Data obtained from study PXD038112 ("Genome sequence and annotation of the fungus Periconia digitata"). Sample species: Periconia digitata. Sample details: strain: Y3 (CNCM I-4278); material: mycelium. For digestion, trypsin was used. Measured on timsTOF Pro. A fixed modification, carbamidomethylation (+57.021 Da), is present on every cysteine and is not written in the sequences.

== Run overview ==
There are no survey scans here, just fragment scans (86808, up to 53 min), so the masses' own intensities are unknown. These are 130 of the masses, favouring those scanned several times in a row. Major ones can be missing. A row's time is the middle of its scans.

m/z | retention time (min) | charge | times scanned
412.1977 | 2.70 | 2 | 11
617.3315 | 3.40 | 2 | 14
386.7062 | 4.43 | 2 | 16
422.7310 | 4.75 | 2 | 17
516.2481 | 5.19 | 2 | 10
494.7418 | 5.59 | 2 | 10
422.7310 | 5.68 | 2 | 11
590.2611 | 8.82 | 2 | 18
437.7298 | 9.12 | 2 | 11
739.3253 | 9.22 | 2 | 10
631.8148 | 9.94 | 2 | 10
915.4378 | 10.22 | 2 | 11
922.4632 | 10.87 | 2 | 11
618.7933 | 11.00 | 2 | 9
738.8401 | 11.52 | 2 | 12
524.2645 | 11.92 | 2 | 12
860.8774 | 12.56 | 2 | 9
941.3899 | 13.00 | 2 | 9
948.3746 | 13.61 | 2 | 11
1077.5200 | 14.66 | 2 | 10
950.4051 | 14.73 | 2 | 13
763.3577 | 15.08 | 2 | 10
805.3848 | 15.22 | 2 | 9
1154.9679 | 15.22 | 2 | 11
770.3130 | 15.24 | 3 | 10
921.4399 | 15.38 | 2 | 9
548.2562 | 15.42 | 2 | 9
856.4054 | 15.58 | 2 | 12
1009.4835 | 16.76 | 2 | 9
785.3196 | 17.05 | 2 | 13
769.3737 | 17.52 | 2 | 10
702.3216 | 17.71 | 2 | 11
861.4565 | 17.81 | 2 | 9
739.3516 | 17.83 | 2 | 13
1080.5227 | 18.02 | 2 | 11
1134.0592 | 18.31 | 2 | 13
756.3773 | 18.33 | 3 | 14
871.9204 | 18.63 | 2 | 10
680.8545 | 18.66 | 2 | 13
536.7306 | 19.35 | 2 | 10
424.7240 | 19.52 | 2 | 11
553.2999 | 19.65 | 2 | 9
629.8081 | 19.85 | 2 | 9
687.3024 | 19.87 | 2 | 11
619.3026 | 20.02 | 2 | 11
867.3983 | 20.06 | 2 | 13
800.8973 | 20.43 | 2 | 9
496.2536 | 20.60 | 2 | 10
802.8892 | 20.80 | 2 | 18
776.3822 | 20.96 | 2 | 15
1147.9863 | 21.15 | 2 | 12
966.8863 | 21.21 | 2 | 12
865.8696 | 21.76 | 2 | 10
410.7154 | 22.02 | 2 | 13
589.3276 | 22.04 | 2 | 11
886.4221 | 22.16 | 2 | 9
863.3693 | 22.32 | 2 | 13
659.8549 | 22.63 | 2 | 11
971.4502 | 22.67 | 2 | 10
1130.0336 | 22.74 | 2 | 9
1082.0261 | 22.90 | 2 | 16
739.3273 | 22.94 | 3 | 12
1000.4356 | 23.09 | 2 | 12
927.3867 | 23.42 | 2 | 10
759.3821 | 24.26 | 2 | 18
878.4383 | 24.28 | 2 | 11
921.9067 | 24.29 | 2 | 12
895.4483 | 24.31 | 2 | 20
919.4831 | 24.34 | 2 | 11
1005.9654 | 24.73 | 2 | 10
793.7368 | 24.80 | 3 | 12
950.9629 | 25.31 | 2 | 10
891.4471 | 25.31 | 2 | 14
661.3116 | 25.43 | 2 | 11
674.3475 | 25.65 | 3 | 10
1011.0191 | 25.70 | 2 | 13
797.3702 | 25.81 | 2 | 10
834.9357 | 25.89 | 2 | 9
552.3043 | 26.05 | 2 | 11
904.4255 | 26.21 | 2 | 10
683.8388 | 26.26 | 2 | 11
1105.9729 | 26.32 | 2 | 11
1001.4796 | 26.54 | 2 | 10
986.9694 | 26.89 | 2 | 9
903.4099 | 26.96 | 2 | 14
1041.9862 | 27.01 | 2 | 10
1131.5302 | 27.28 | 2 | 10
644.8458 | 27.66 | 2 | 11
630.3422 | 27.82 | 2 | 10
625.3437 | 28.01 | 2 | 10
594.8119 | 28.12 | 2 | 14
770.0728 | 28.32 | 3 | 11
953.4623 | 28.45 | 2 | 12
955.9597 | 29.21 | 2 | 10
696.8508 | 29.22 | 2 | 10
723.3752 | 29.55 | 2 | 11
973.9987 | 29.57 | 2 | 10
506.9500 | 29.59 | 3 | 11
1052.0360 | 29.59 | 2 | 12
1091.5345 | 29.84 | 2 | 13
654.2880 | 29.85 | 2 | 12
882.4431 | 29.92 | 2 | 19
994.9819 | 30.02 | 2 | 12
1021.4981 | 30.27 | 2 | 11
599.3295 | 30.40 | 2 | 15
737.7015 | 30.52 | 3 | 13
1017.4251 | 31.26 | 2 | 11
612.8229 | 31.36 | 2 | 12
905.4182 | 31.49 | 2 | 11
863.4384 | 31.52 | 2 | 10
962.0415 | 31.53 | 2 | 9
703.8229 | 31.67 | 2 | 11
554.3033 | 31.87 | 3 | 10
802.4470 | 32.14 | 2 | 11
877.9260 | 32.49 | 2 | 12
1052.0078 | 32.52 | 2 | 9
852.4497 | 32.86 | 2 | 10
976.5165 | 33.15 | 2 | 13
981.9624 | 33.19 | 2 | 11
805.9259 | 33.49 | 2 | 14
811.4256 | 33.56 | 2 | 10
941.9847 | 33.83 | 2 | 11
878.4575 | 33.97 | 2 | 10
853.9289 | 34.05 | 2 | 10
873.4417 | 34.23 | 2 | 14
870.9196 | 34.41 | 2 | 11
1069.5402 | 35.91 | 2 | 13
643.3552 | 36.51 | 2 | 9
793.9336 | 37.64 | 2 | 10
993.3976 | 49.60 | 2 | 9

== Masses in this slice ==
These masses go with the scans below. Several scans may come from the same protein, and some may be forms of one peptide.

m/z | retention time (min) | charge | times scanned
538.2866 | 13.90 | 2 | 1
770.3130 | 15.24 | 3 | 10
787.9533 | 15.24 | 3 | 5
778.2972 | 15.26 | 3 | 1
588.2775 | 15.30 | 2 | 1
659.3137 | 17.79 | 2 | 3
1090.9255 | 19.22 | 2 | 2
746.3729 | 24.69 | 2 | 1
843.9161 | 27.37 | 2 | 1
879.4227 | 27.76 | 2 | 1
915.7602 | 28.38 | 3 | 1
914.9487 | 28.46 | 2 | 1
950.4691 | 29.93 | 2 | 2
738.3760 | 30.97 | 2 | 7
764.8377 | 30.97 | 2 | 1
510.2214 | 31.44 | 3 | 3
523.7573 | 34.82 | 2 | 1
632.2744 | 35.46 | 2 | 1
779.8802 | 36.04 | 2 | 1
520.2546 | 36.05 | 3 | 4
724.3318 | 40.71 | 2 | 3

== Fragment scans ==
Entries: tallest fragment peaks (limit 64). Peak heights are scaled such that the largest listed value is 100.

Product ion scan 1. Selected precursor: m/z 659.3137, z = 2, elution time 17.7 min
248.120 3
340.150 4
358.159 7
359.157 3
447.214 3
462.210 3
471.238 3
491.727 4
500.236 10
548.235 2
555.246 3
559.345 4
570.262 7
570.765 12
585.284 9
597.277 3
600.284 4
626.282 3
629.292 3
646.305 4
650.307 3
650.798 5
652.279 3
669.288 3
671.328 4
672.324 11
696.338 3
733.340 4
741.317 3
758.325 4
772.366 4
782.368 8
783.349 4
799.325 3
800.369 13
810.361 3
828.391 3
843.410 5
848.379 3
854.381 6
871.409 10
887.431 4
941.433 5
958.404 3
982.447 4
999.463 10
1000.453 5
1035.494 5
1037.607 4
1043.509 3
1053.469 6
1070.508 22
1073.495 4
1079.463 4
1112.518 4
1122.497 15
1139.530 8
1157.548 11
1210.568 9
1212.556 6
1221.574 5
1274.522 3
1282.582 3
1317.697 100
Best candidate: IEDLNSQAQASAA
Confidence in the match: 0.99
Runners-up: nothing close
Matched peaks: 1070.508: b10, 800.369: b7, 672.324: b6, 1157.548: b11, 871.409: b8, 500.236: y6-H2O, 999.463: b9, 585.284: b5, 1210.568: b12-H2O, 1139.530: b11-H2O, 782.368: b7-H2O, 358.159: b3, 854.381: b8-NH3, 1053.469: b10-NH3, 650.798: p-NH3++, 843.410: a8, 982.447: b9-NH3, 340.150: b3-H2O, 783.349: b7-NH3, 733.340: y8, 646.305: y7, 447.214: y5, 248.120: y3, 629.292: y7-NH3, 650.307: p-H2O++, 471.238: b4

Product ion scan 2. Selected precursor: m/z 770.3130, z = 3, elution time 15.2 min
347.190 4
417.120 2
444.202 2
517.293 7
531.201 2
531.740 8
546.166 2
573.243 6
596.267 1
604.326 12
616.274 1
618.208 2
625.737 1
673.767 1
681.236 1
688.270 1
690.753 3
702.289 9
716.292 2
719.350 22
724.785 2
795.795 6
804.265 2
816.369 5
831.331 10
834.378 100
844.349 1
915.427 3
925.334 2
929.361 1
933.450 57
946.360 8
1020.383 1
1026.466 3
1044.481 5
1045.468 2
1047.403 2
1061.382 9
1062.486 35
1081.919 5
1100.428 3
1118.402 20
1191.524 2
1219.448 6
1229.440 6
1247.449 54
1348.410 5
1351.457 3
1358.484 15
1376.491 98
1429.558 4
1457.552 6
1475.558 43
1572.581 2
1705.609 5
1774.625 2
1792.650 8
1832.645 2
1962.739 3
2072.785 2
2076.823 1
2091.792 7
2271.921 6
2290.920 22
Best candidate: KADEEEEDDGEEVDDSGLEAK
Confidence in the match: 0.99
Runners-up: nothing close
Matched peaks: 834.378: y8, 1376.491: b12, 933.450: y9, 1247.449: b11, 1475.558: b13, 1062.486: y10, 719.350: y7, 1118.402: b10, 1358.484: b12-H2O, 604.326: y6, 831.331: b7, 1061.382: b9, 702.289: b6, 946.360: b8, 1792.650: b16, 531.740: y10++, 517.293: y5, 2091.792: b19, 1229.440: b11-H2O, 1219.448: a11, 1457.552: b13-H2O, 573.243: b5, 795.795: b14++, 1044.481: y10-H2O, 1081.919: b20++, 1705.609: b15, 816.369: y8-H2O, 347.190: y3, 915.427: y9-H2O, 1962.739: b18, 925.334: b17++, 1572.581: b14-H2O, 417.120: internal EDDG, 1832.645: b17-NH3, 1045.468: y10-NH3, 444.202: b4, 531.201: b9++, 1191.524: y11, 1774.625: b16-H2O, 616.274: y12-NH3++, 596.267: y11++

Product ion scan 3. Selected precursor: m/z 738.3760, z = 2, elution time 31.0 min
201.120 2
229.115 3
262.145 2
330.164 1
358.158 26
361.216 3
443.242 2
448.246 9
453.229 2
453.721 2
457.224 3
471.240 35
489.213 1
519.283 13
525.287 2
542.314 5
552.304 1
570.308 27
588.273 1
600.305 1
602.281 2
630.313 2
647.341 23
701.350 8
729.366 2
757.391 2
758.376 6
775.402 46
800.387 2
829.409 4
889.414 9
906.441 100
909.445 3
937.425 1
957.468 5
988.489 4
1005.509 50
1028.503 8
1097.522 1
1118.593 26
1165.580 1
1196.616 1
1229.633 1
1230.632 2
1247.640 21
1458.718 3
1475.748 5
Best candidate: DIELVMQQASVSR
Confidence in the match: 0.99
Runners-up: nothing close
Matched peaks: 906.441: y8, 1005.509: y9, 775.402: y7, 471.240: b4, 570.308: b5, 358.158: b3, 1118.593: y10, 647.341: y6, 1247.640: y11, 519.283: y5, 889.414: y8-NH3, 448.246: y4, 701.350: b6, 1028.503: b9, 758.376: y7-NH3, 1475.748: p, 542.314: a5, 957.468: b8, 829.409: b7, 988.489: y9-NH3, 361.216: y3, 229.115: b2, 453.229: b4-H2O, 453.721: y8++, 630.313: y6-NH3, 262.145: y2, 1230.632: y11-H2O M+1, 729.366: p-H2O++, 201.120: a2, 757.391: y7-H2O, 552.304: b5-H2O, 1097.522: b10-H2O, 1229.633: y11-H2O, 330.164: a3

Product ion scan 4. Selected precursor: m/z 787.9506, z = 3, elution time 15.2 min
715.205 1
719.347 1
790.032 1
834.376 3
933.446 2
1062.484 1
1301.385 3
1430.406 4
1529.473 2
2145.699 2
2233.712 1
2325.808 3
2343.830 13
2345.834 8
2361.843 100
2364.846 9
Best candidate: KADEEEEDDGEEVDDSGLEAK and an iron(III) ion in place of three protons (+52.911 Da), position not fixed by the fragments
Confidence in the match: 0.40
Runners-up: other 0.60
Matched peaks: 2361.843: p, 834.376: y8, 2145.699: y19-NH3, 933.446: y9, 2233.712: y20, 715.205: b12++, 719.347: y7, 1062.484: y10

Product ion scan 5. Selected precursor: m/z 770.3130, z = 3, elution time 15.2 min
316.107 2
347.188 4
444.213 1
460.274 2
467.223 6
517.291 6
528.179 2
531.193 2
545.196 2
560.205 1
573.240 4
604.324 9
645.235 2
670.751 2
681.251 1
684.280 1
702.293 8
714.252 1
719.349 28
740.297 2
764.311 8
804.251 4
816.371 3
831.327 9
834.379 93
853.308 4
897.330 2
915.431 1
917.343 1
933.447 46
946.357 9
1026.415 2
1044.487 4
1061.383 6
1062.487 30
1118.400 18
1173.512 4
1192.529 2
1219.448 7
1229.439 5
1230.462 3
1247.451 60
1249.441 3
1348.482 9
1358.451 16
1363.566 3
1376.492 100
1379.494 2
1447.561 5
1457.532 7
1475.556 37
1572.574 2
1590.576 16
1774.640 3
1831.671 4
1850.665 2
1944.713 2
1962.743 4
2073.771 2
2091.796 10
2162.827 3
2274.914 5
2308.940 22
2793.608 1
The same precursor as scan 2 and at about the same time. The peaks in common include scan 2's b19, y3, y5, y6, y7, y8, y9 and y10.
Best candidate: KADEEEEDDGEEVDDSGLEAK
Confidence in the match: 0.99
Runners-up: nothing close
Matched peaks: 1376.492: b12, 834.379: y8, 1247.451: b11, 933.447: y9, 1475.556: b13, 1062.487: y10, 719.349: y7, 2308.940: p, 1118.400: b10, 1358.451: b12-H2O, 1590.576: b14, 2091.796: b19, 604.324: y6, 831.327: b7, 946.357: b8, 764.311: p-H2O+++, 702.293: b6, 1457.532: b13-H2O, 1219.448: a11, 517.291: y5, 1061.383: b9, 467.223: y9++, 1229.439: b11-H2O, 1447.561: a13, 1173.512: y11-H2O, 1831.671: b17-H2O, 1962.743: b18, 1044.487: y10-H2O, 347.188: y3, 853.308: b15++, 573.240: b5, 1774.640: b16-H2O, 2162.827: b20, 816.371: y8-H2O, 1363.566: y13, 1572.574: b14-H2O, 1944.713: b18-H2O, 2073.771: b19-H2O, 460.274: y4, 531.193: b9++, 915.431: y9-H2O, 684.280: b6-H2O, 444.213: b4

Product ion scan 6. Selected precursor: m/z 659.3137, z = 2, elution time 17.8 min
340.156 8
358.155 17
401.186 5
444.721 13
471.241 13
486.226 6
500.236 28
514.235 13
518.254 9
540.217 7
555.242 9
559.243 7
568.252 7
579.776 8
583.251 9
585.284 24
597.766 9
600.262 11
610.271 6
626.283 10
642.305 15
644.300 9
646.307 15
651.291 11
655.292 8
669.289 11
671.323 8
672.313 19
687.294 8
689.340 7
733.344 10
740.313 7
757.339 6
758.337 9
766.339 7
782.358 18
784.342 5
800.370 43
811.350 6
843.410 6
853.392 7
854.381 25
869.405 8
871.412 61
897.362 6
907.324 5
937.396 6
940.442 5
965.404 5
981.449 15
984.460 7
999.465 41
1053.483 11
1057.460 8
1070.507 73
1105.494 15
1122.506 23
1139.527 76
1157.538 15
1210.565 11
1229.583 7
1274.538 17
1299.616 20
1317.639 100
The same precursor as scan 1 and at about the same time. Recurring here: that scan's b6, b7, b8, b9, b10, b11, y7 and y8.
Best candidate: IEDLNSQAQASAA
Confidence in the match: 0.99
Runners-up: nothing close
Matched peaks: 1139.527: b11-H2O, 1070.507: b10, 871.412: b8, 800.370: b7, 999.465: b9, 500.236: y6-H2O, 854.381: b8-NH3, 585.284: b5, 672.313: b6, 782.358: b7-H2O, 358.155: b3, 981.449: b9-H2O, 1157.538: b11, 646.307: y7, 471.241: b4, 1210.565: b12-H2O, 1053.483: b10-NH3, 733.344: y8, 518.254: y6, 655.292: b6-NH3, 853.392: b8-H2O, 568.252: b5-NH3, 843.410: a8

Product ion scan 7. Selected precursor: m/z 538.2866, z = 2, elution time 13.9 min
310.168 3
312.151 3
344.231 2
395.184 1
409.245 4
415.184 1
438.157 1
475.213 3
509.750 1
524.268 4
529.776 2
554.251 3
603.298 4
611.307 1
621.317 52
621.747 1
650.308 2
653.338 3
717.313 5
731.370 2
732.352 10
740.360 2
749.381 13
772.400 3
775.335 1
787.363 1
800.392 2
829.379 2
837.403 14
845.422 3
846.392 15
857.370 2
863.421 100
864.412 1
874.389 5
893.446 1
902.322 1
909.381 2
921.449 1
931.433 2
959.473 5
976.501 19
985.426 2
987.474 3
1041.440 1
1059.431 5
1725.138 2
Best candidate: VINQPDVYK
Confidence in the match: 0.99
Runners-up: nothing close
Matched peaks: 863.421: y7, 621.317: y5, 976.501: y8, 846.392: y7-NH3, 749.381: y6, 732.352: y6-NH3, 959.473: y8-NH3, 409.245: y3, 524.268: y4, 603.298: y5-H2O, 475.213: internal PDVY, 845.422: y7-H2O, 312.151: internal PDV, 731.370: y6-H2O, 650.308: b6-NH3, 529.776: p-NH3++

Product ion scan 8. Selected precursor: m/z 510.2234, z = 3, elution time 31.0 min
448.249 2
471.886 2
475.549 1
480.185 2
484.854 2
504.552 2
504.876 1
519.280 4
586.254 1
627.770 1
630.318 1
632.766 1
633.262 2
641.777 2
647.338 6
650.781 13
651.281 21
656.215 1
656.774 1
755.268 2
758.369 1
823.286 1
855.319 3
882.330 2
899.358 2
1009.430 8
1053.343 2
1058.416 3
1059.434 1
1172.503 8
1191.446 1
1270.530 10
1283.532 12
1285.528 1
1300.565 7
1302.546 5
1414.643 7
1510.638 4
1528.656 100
Best candidate: no confident match

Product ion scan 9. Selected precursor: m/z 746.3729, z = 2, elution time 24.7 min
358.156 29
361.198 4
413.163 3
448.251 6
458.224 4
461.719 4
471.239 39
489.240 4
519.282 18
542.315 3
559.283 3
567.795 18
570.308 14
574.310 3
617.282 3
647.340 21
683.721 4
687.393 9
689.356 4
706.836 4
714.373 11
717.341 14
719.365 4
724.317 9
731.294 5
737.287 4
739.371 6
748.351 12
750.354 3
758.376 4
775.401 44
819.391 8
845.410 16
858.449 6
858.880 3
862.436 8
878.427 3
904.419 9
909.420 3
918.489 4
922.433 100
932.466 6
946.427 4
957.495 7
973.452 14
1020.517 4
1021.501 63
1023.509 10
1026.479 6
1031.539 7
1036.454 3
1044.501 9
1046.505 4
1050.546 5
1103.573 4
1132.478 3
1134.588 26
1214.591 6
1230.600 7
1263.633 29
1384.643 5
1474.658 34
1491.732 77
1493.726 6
Compared with scan 3, this peptide measures about 15.99 Da heavier. Recurring here: scan 3's b3, b4, b5, y4, y5, y6 and y7. Shifted by that mass: that scan's b6 to 717.341, b7 to 845.410, b8 to 973.452, b9 to 1044.501, y8 to 922.433.
Best candidate: DIELVM(ox)QQASVSR
Confidence in the match: 0.99
Runners-up: nothing close
Matched peaks: 922.433: y8, 1491.732: p, 1021.501: y9, 775.401: y7, 471.239: b4, 358.156: b3, 1263.633: y11, 1134.588: y10, 647.340: y6, 519.282: y5, 567.795: y10++, 845.410: b7, 973.452: b8, 570.308: b5, 717.341: b6, 714.373: p-CH4SO++, 904.419: y8-H2O, 1044.501: b9, 1230.600: b11, 448.251: y4, 1026.479: b9-H2O, 461.719: y8++, 758.376: y7-NH3, 559.283: y10-NH3++, 542.315: a5

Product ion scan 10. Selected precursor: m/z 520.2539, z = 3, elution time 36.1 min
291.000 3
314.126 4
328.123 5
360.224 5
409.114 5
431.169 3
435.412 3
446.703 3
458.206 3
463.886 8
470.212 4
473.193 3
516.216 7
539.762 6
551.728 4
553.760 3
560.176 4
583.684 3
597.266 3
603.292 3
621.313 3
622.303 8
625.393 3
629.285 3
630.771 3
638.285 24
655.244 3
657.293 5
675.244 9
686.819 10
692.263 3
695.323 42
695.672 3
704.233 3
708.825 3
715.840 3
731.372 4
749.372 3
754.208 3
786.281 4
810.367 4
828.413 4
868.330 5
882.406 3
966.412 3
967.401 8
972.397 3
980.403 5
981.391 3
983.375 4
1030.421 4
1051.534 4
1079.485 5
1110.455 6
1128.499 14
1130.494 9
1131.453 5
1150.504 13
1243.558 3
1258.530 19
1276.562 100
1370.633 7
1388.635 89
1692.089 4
Best candidate: unidentified

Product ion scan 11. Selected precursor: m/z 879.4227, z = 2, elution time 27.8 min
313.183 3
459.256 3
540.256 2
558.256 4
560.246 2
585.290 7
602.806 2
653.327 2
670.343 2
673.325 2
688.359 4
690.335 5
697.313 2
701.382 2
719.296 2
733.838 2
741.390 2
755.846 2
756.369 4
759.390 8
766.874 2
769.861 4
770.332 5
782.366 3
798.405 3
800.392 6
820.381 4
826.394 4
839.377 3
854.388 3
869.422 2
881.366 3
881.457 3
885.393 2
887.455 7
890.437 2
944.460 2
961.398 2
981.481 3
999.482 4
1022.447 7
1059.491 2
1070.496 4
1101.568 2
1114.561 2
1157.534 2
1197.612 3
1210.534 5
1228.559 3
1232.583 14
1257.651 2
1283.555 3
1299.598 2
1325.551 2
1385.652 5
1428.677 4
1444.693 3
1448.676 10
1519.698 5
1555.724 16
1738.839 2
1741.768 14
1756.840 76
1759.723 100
Against scan 1, the neutral mass is about 440.22 Da heavier. Shared peaks include scan 1's b5, b9, b10 and b11.
Best candidate: IEDLNSQAQASAAQQLA
Confidence in the match: 0.99
Runners-up: nothing close
Matched peaks: 1555.724: b15, 759.390: y8, 887.455: y9, 585.290: b5, 800.392: b7, 688.359: y7, 999.482: b9, 1070.496: b10, 981.481: b9-H2O, 1228.559: b12, 459.256: y4, 313.183: y3-H2O, 854.388: b8-NH3, 782.366: b7-H2O, 741.390: y8-H2O, 1299.598: b13, 1157.534: b11, 670.343: y7-H2O

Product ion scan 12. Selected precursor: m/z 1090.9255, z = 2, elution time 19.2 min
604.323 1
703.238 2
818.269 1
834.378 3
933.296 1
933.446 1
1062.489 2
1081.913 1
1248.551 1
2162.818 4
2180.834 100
Against scan 2, this peptide measures about 128.08 Da lighter. Recurring here: scan 2's y6, y8, y9 and y10. Moved by the same mass: scan 2's b7 to 703.238 (b6 here), b8 to 818.269 (b7 here), b9 to 933.296 (b8 here).
Best candidate: ADEEEEDDGEEVDDSGLEAK
Confidence in the match: 0.90
Runners-up: nothing close
Matched peaks: 2180.834: p, 834.378: y8, 703.238: b6, 1062.489: y10, 933.296: b8, 933.446: y9, 604.323: y6, 1081.913: p-H2O++, 1248.551: y12, 818.269: b7

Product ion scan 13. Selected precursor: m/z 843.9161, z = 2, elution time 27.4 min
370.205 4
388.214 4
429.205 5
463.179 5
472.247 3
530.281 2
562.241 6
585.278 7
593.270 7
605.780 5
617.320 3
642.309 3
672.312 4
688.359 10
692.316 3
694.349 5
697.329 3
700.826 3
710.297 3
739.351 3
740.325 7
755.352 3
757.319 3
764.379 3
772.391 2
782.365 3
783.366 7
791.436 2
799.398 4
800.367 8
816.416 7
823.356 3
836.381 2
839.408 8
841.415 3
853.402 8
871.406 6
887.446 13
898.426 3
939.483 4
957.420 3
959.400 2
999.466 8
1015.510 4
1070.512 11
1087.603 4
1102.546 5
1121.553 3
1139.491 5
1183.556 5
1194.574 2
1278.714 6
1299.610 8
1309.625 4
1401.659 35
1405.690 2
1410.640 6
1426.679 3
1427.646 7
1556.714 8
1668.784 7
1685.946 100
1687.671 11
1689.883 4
Against scan 11, the neutral mass is about 71.01 Da lighter. Recurring here: that scan's b5, b9, b10 and b13.
Best candidate: IEDLNSQAQASAAQQL
Confidence in the match: 0.90
Runners-up: nothing close
Matched peaks: 887.446: y9, 1070.512: b10, 688.359: y7, 1299.610: b13, 1556.714: y15-NH3, 999.466: b9, 853.402: b8-H2O, 800.367: b7, 816.416: y8, 1427.646: b14, 585.278: b5, 1410.640: b14-NH3, 871.406: b8, 1102.546: y11, 370.205: y3-H2O, 672.312: b6, 388.214: y3, 1015.510: y10, 799.398: y8-NH3, 617.320: y6, 1426.679: y14-H2O, 782.365: b7-H2O, 530.281: y5

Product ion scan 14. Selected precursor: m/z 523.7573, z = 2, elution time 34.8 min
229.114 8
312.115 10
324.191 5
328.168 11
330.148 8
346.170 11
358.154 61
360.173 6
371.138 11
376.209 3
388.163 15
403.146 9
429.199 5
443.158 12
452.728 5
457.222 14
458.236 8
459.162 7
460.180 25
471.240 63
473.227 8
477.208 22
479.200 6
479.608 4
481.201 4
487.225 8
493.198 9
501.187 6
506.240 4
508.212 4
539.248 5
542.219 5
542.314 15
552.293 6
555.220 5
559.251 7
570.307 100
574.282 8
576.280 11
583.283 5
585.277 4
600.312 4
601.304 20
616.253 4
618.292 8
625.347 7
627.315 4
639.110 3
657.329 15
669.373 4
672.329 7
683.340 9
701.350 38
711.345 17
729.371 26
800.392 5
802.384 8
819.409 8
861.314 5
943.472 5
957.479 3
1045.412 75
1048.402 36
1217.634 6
Compared with scan 3, this peptide measures about 429.24 Da lighter. Shared peaks include that scan's b2, b3, b4, b5, b6 and b8. Shifted by that mass: that scan's y7 to 346.170 (y3 here), y8 to 477.208 (y4 here), y9 to 576.280 (y5 here).
Best candidate: DIELVMQQA
Confidence in the match: 0.99
Runners-up: nothing close
Matched peaks: 570.307: b5, 471.240: b4, 358.154: b3, 701.350: b6, 460.180: y4-NH3, 477.208: y4, 388.163: internal MQQ, 542.314: a5, 576.280: y5, 346.170: y3, 683.340: b6-H2O, 229.114: b2, 487.225: internal VMQQ, 672.329: y6-NH3, 559.251: y5-NH3, 552.293: b5-H2O, 800.392: y7-H2O, 957.479: b8

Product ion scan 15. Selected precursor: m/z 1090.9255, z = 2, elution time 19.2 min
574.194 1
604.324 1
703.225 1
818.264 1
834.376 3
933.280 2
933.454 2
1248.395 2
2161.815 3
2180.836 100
The same precursor as scan 12 and at about the same time. Shared peaks include scan 12's b6, b7, b8, y6, y8 and y9.
Best candidate: ADEEEEDDGEEVDDSGLEAK
Confidence in the match: 0.90
Runners-up: nothing close
Matched peaks: 2180.836: p, 834.376: y8, 933.454: y9, 1248.395: b11, 933.280: b8, 818.264: b7, 574.194: b5, 703.225: b6, 604.324: y6

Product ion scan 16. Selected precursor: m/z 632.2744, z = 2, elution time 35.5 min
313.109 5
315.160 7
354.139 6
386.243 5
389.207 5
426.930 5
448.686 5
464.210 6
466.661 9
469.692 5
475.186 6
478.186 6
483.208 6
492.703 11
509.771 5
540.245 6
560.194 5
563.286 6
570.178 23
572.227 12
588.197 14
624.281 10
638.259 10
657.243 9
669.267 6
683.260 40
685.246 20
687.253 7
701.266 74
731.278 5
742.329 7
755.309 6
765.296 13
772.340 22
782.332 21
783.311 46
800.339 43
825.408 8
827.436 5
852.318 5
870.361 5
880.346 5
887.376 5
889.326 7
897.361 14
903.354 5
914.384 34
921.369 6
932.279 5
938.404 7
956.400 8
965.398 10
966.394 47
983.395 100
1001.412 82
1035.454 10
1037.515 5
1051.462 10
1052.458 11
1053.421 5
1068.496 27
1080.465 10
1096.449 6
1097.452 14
Best candidate: ENDNDIVNSIM
Confidence in the match: 0.99
Runners-up: nothing close
Matched peaks: 983.395: b9-H2O, 1001.412: b9, 701.266: b6, 783.311: b7-NH3, 800.339: b7, 683.260: b6-H2O, 914.384: b8, 570.178: b5-H2O, 772.340: a7, 782.332: b7-H2O, 588.197: b5, 897.361: b8-NH3, 464.210: y4, 563.286: y5, 560.194: a5

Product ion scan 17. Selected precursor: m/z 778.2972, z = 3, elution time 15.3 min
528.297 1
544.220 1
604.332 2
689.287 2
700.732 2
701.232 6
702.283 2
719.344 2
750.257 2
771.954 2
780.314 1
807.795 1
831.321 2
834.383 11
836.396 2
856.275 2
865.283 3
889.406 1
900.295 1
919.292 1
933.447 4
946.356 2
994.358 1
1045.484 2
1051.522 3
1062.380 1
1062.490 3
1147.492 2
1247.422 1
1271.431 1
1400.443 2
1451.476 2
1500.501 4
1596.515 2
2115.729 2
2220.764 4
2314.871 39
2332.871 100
Best candidate: KADEEEEDDGEEVDDSGLEAK + an aluminium ion in place of three protons (+23.958 Da) (site open)
Confidence in the match: 0.40
Runners-up: other 0.60
Matched peaks: 2332.871: p, 834.383: y8, 933.447: y9, 865.283: b15++, 1062.490: y10, 946.356: b8, 1596.515: b14-H2O, 2115.729: b19, 604.332: y6, 831.321: b7, 719.344: y7, 700.732: b12++, 702.283: b6, 1400.443: b12, 1045.484: y10-NH3, 856.275: b15-H2O++, 750.257: b13++, 1271.431: b11, 807.795: b14++, 900.295: b16-NH3++

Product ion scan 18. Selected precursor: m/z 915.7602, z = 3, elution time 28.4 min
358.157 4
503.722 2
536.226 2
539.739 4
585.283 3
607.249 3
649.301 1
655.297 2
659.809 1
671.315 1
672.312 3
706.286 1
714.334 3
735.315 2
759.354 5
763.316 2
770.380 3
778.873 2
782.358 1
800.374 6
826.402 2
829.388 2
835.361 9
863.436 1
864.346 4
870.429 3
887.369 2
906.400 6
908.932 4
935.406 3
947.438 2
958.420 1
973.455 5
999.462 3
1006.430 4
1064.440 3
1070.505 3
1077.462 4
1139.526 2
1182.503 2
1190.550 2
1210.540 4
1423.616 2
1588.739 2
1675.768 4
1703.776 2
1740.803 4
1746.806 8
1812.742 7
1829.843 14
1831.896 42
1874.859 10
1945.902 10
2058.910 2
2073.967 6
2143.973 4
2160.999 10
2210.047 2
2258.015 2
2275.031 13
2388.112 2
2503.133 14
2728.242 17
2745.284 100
Against scan 11, this peptide measures about 987.43 Da heavier. The peaks in common include scan 11's b5, b7, b9 and b10. Shifted by that mass: scan 11's y7 to 1675.768 (y17 here), y8 to 1746.806 (y18 here), y9 to 1874.859 (y19 here).
Best candidate: IEDLNSQAQASAAQQLAAAEQAGAHDH
Confidence in the match: 0.99
Runners-up: nothing close
Matched peaks: 2745.284: p, 2503.133: y25, 2275.031: y23, 1874.859: y19, 1945.902: y20, 2160.999: y22, 1746.806: y18, 2073.967: y21, 800.374: b7, 973.455: y20++, 759.354: y15++, 1006.430: y10, 1077.462: y11, 864.346: y8, 2143.973: y22-NH3, 358.157: b3, 1675.768: y17, 585.283: b5, 1070.505: b10, 607.249: y6, 672.312: b6, 999.462: b9, 935.406: y9, 1588.739: y16, 829.388: y17-H2O++, 1190.550: y12, 735.315: y7, 2388.112: y24, 2258.015: y23-NH3, 1139.526: b11-H2O, 655.297: b6-NH3, 536.226: y5, 503.722: y10++, 2210.047: b22, 782.358: b7-H2O, 659.809: y13++

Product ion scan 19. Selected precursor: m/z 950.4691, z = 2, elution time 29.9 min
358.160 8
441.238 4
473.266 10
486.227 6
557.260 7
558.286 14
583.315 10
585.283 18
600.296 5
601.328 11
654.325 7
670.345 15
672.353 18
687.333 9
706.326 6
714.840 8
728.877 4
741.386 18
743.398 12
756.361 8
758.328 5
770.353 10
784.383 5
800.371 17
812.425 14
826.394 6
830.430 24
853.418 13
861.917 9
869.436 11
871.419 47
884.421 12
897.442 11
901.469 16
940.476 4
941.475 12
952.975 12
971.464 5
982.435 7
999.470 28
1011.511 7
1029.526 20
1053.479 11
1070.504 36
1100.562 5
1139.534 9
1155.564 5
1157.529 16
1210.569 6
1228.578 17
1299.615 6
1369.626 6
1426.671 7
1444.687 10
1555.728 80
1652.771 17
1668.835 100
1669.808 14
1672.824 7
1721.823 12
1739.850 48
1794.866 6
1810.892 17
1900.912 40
Against scan 11, this peptide measures about 142.09 Da heavier. Recurring here: scan 11's b5, b9, b10, b11, b12, b13 and b15. Moved by the same mass: that scan's y8 to 901.469 (y10 here), y9 to 1029.526 (y11 here).
Best candidate: IEDLNSQAQASAAQQLAAA
Confidence in the match: 0.99
Runners-up: nothing close
Matched peaks: 1668.835: b16, 1555.728: b15, 1739.850: b17, 871.419: b8, 1070.504: b10, 999.470: b9, 830.430: y9, 1029.526: y11, 585.283: b5, 1228.578: b12, 800.371: b7, 1810.892: b18, 1157.529: b11, 901.469: y10, 812.425: y9-H2O, 1721.823: b17-H2O, 743.398: y8, 941.475: p-H2O++, 601.328: y6, 1053.479: b10-NH3, 473.266: y5, 1139.534: b11-H2O, 358.160: b3, 1011.511: y11-H2O, 982.435: b9-NH3, 1210.569: b12-H2O, 1299.615: b13, 1100.562: y12

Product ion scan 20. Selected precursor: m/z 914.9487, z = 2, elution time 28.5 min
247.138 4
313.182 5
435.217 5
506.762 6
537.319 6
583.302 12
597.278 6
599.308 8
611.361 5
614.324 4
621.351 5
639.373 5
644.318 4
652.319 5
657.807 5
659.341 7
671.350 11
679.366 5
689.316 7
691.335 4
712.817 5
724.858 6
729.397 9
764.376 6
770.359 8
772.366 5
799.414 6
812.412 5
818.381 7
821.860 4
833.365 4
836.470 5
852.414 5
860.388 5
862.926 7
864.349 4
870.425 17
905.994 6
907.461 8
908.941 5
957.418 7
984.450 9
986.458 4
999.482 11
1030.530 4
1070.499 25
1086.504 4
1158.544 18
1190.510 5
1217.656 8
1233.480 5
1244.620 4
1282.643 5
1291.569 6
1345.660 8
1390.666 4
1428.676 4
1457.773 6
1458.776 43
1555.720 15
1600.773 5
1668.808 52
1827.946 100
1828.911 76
Against scan 19, the neutral mass is about 71.04 Da lighter. The peaks in common include scan 19's b9, b10, b15 and b16.
Best candidate: IEDLNSQAQASAAQQLAA
Confidence in the match: 0.70
Runners-up: other 0.30
Matched peaks: 1668.808: b16, 1070.499: b10, 1555.720: b15, 999.482: b9, 812.412: y9-H2O, 1244.620: y13

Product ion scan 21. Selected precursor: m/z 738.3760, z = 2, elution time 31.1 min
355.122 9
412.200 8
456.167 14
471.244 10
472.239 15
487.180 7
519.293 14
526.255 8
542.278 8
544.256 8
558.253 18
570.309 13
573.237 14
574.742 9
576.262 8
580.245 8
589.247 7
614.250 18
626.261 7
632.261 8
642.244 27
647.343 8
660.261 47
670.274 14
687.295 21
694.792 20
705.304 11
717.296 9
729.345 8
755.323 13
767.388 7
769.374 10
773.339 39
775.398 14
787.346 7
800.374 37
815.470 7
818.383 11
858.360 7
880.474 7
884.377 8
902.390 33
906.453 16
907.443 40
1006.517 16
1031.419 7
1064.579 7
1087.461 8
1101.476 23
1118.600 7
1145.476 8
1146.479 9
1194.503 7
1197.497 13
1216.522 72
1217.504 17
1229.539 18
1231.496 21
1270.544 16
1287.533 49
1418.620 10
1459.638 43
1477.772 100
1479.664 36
Same precursor as scan 3 and at about the same time. Shared peaks include scan 3's b4, b5, y5, y6, y7, y8 and y10.
Best candidate: DIELVMQQASVSR
Confidence in the match: 0.90
Runners-up: nothing close
Matched peaks: 906.453: y8, 775.398: y7, 519.293: y5, 570.309: b5, 471.244: b4, 647.343: y6, 1118.600: y10

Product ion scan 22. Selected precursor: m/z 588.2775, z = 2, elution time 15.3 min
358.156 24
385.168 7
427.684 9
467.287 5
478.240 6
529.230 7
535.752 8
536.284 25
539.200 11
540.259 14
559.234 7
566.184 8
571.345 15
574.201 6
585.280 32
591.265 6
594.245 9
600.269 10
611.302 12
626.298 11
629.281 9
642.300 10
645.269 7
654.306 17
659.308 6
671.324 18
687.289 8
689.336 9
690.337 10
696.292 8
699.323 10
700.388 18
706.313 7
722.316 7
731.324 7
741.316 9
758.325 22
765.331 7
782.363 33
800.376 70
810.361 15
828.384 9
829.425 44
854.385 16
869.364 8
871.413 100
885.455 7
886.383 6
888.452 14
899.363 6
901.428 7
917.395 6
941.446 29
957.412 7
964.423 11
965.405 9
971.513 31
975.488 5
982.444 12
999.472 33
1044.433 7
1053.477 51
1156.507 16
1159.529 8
Against scan 1, this peptide measures about 142.07 Da lighter. Shared peaks include scan 1's b3, b5, b7, b8 and b9. Moved by the same mass: scan 1's y8 to 591.265 (y6 here).
Best candidate: IEDLNSQAQAS
Confidence in the match: 0.98
Runners-up: nothing close
Matched peaks: 871.413: b8, 800.376: b7, 1053.477: b10-NH3, 782.363: b7-H2O, 999.472: b9, 585.280: b5, 358.156: b3, 654.306: b6-H2O, 854.385: b8-NH3, 982.444: b9-NH3, 687.289: y7-H2O, 1044.433: y10-H2O, 591.265: y6

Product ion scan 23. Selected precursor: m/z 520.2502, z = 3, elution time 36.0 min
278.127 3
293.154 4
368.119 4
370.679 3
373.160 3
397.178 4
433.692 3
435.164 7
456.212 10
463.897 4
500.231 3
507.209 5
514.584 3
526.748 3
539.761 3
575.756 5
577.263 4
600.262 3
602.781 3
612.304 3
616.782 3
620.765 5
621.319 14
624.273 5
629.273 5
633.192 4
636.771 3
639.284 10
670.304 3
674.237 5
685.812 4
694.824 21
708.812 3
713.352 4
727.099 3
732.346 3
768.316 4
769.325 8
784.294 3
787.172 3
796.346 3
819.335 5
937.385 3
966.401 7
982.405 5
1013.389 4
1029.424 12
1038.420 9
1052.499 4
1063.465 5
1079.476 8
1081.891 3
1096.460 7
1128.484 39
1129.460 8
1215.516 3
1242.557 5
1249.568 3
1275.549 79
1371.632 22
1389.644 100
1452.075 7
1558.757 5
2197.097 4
Best candidate: GILFVINQPDVYK with an iron(III) ion in place of three protons (+52.911 Da) (unlocalised)
Confidence in the match: 0.90
Runners-up: nothing close
Matched peaks: 1275.549: y10, 1128.484: y9, 1371.632: y11-NH3, 694.824: y11++, 1029.424: y8, 629.273: y10-H2O++, 674.237: y5, 685.812: y11-H2O++, 293.154: y2-NH3, 1249.568: b11, 784.294: y6-H2O, 514.584: p-NH3+++

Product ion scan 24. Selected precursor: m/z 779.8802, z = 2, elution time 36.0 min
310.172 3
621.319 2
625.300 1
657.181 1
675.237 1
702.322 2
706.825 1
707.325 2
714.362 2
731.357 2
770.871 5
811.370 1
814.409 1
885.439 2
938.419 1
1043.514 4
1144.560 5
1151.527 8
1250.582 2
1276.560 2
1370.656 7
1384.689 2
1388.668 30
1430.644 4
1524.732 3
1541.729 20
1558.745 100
Best candidate: unidentified

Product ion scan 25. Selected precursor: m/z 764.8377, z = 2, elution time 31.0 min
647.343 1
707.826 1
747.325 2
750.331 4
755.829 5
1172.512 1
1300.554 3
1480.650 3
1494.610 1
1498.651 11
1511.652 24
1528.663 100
Best candidate: DIELVMQQASVSR with an iron(III) ion in place of three protons (+52.911 Da); the site is not settled
Confidence in the match: 0.40
Runners-up: other 0.60
Matched peaks: 1528.663: p, 755.829: p-H2O++, 1300.554: y11, 647.343: y6

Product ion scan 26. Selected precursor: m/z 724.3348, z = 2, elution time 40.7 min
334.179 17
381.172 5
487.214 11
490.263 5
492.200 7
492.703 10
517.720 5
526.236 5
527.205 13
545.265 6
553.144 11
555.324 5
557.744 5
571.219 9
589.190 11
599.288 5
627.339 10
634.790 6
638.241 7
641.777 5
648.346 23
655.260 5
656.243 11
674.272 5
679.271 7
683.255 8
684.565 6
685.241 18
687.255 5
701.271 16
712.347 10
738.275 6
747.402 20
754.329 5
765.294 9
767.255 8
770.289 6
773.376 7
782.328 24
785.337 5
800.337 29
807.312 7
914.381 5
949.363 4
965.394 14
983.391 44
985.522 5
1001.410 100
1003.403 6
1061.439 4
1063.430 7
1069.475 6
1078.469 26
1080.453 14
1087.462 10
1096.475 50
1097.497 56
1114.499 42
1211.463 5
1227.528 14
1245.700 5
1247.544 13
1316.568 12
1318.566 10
Against scan 16, the neutral mass is about 184.12 Da heavier. The peaks in common include scan 16's b6, b7, b8 and b9. Shifted by that mass: scan 16's y4 to 648.346 (y6 here), y5 to 747.402 (y7 here).
Best candidate: ENDNDIVNSIMAL
Confidence in the match: 0.99
Runners-up: nothing close
Matched peaks: 1001.410: b9, 1096.475: b10-H2O, 983.391: b9-H2O, 1114.499: b10, 800.337: b7, 782.328: b7-H2O, 648.346: y6, 747.402: y7, 334.179: y3, 701.271: b6, 1227.528: b11-H2O, 1316.568: b12, 683.255: b6-H2O, 914.381: b8

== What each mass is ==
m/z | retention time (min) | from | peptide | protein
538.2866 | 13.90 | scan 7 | VINQPDVYK | Nascent polypeptide-associated complex subunit alpha (A0A9W4XDZ3)
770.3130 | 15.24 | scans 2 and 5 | KADEEEEDDGEEVDDSGLEAK | Nascent polypeptide-associated complex subunit alpha (A0A9W4XDZ3)
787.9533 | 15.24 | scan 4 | KADEEEEDDGEEVDDSGLEAK, carrying an iron(III) ion in place of three protons (+52.911 Da) at an undetermined site (only a guess) | Nascent polypeptide-associated complex subunit alpha (A0A9W4XDZ3), if the peptide is right
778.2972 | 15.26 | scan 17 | KADEEEEDDGEEVDDSGLEAK with an aluminium ion in place of three protons (+23.958 Da); the site is not settled (only a guess) | Nascent polypeptide-associated complex subunit alpha (A0A9W4XDZ3), if the peptide is right
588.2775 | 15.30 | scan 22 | IEDLNSQAQAS | Nascent polypeptide-associated complex subunit alpha (A0A9W4XDZ3)
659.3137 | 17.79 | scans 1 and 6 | IEDLNSQAQASAA | Nascent polypeptide-associated complex subunit alpha (A0A9W4XDZ3)
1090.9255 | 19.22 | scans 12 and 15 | ADEEEEDDGEEVDDSGLEAK | Nascent polypeptide-associated complex subunit alpha (A0A9W4XDZ3)
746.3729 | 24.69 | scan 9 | DIELVM(ox)QQASVSR | Nascent polypeptide-associated complex subunit alpha (A0A9W4XDZ3)
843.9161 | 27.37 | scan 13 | IEDLNSQAQASAAQQL | Nascent polypeptide-associated complex subunit alpha (A0A9W4XDZ3)
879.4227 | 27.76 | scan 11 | IEDLNSQAQASAAQQLA | Nascent polypeptide-associated complex subunit alpha (A0A9W4XDZ3)
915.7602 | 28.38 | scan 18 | IEDLNSQAQASAAQQLAAAEQAGAHDH | Nascent polypeptide-associated complex subunit alpha (A0A9W4XDZ3)
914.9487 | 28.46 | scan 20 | IEDLNSQAQASAAQQLAA (uncertain) | Nascent polypeptide-associated complex subunit alpha (A0A9W4XDZ3), if the peptide is right
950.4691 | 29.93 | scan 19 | IEDLNSQAQASAAQQLAAA | Nascent polypeptide-associated complex subunit alpha (A0A9W4XDZ3)
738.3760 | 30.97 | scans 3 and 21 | DIELVMQQASVSR | Nascent polypeptide-associated complex subunit alpha (A0A9W4XDZ3)
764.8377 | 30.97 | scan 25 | DIELVMQQASVSR, carrying an iron(III) ion in place of three protons (+52.911 Da) at an undetermined site (only a guess) | Nascent polypeptide-associated complex subunit alpha (A0A9W4XDZ3), if the peptide is right
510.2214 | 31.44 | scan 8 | unlabelled | -
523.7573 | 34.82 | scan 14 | DIELVMQQA | Nascent polypeptide-associated complex subunit alpha (A0A9W4XDZ3)
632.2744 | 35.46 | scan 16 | ENDNDIVNSIM | Nascent polypeptide-associated complex subunit alpha (A0A9W4XDZ3)
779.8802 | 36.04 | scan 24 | unlabelled | -
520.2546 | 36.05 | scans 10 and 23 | GILFVINQPDVYK, carrying an iron(III) ion in place of three protons (+52.911 Da) at an undetermined site | Nascent polypeptide-associated complex subunit alpha (A0A9W4XDZ3)
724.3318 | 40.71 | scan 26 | ENDNDIVNSIMAL | Nascent polypeptide-associated complex subunit alpha (A0A9W4XDZ3)

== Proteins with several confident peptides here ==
- Scans 1, 2, 3, 5, 6, 7, 9, 11, 12, 13, 14, 15, 16, 18, 19, 21, 22, 23 and 26: 14 peptides of Nascent polypeptide-associated complex subunit alpha (PDIGIT_LOCUS1399, A0A9W4XDZ3). These scans cover residues 81-93, 108-134, 153-186 and 195-207 of its 209 residues. Scans 4, 17, 20 and 25 may belong here too.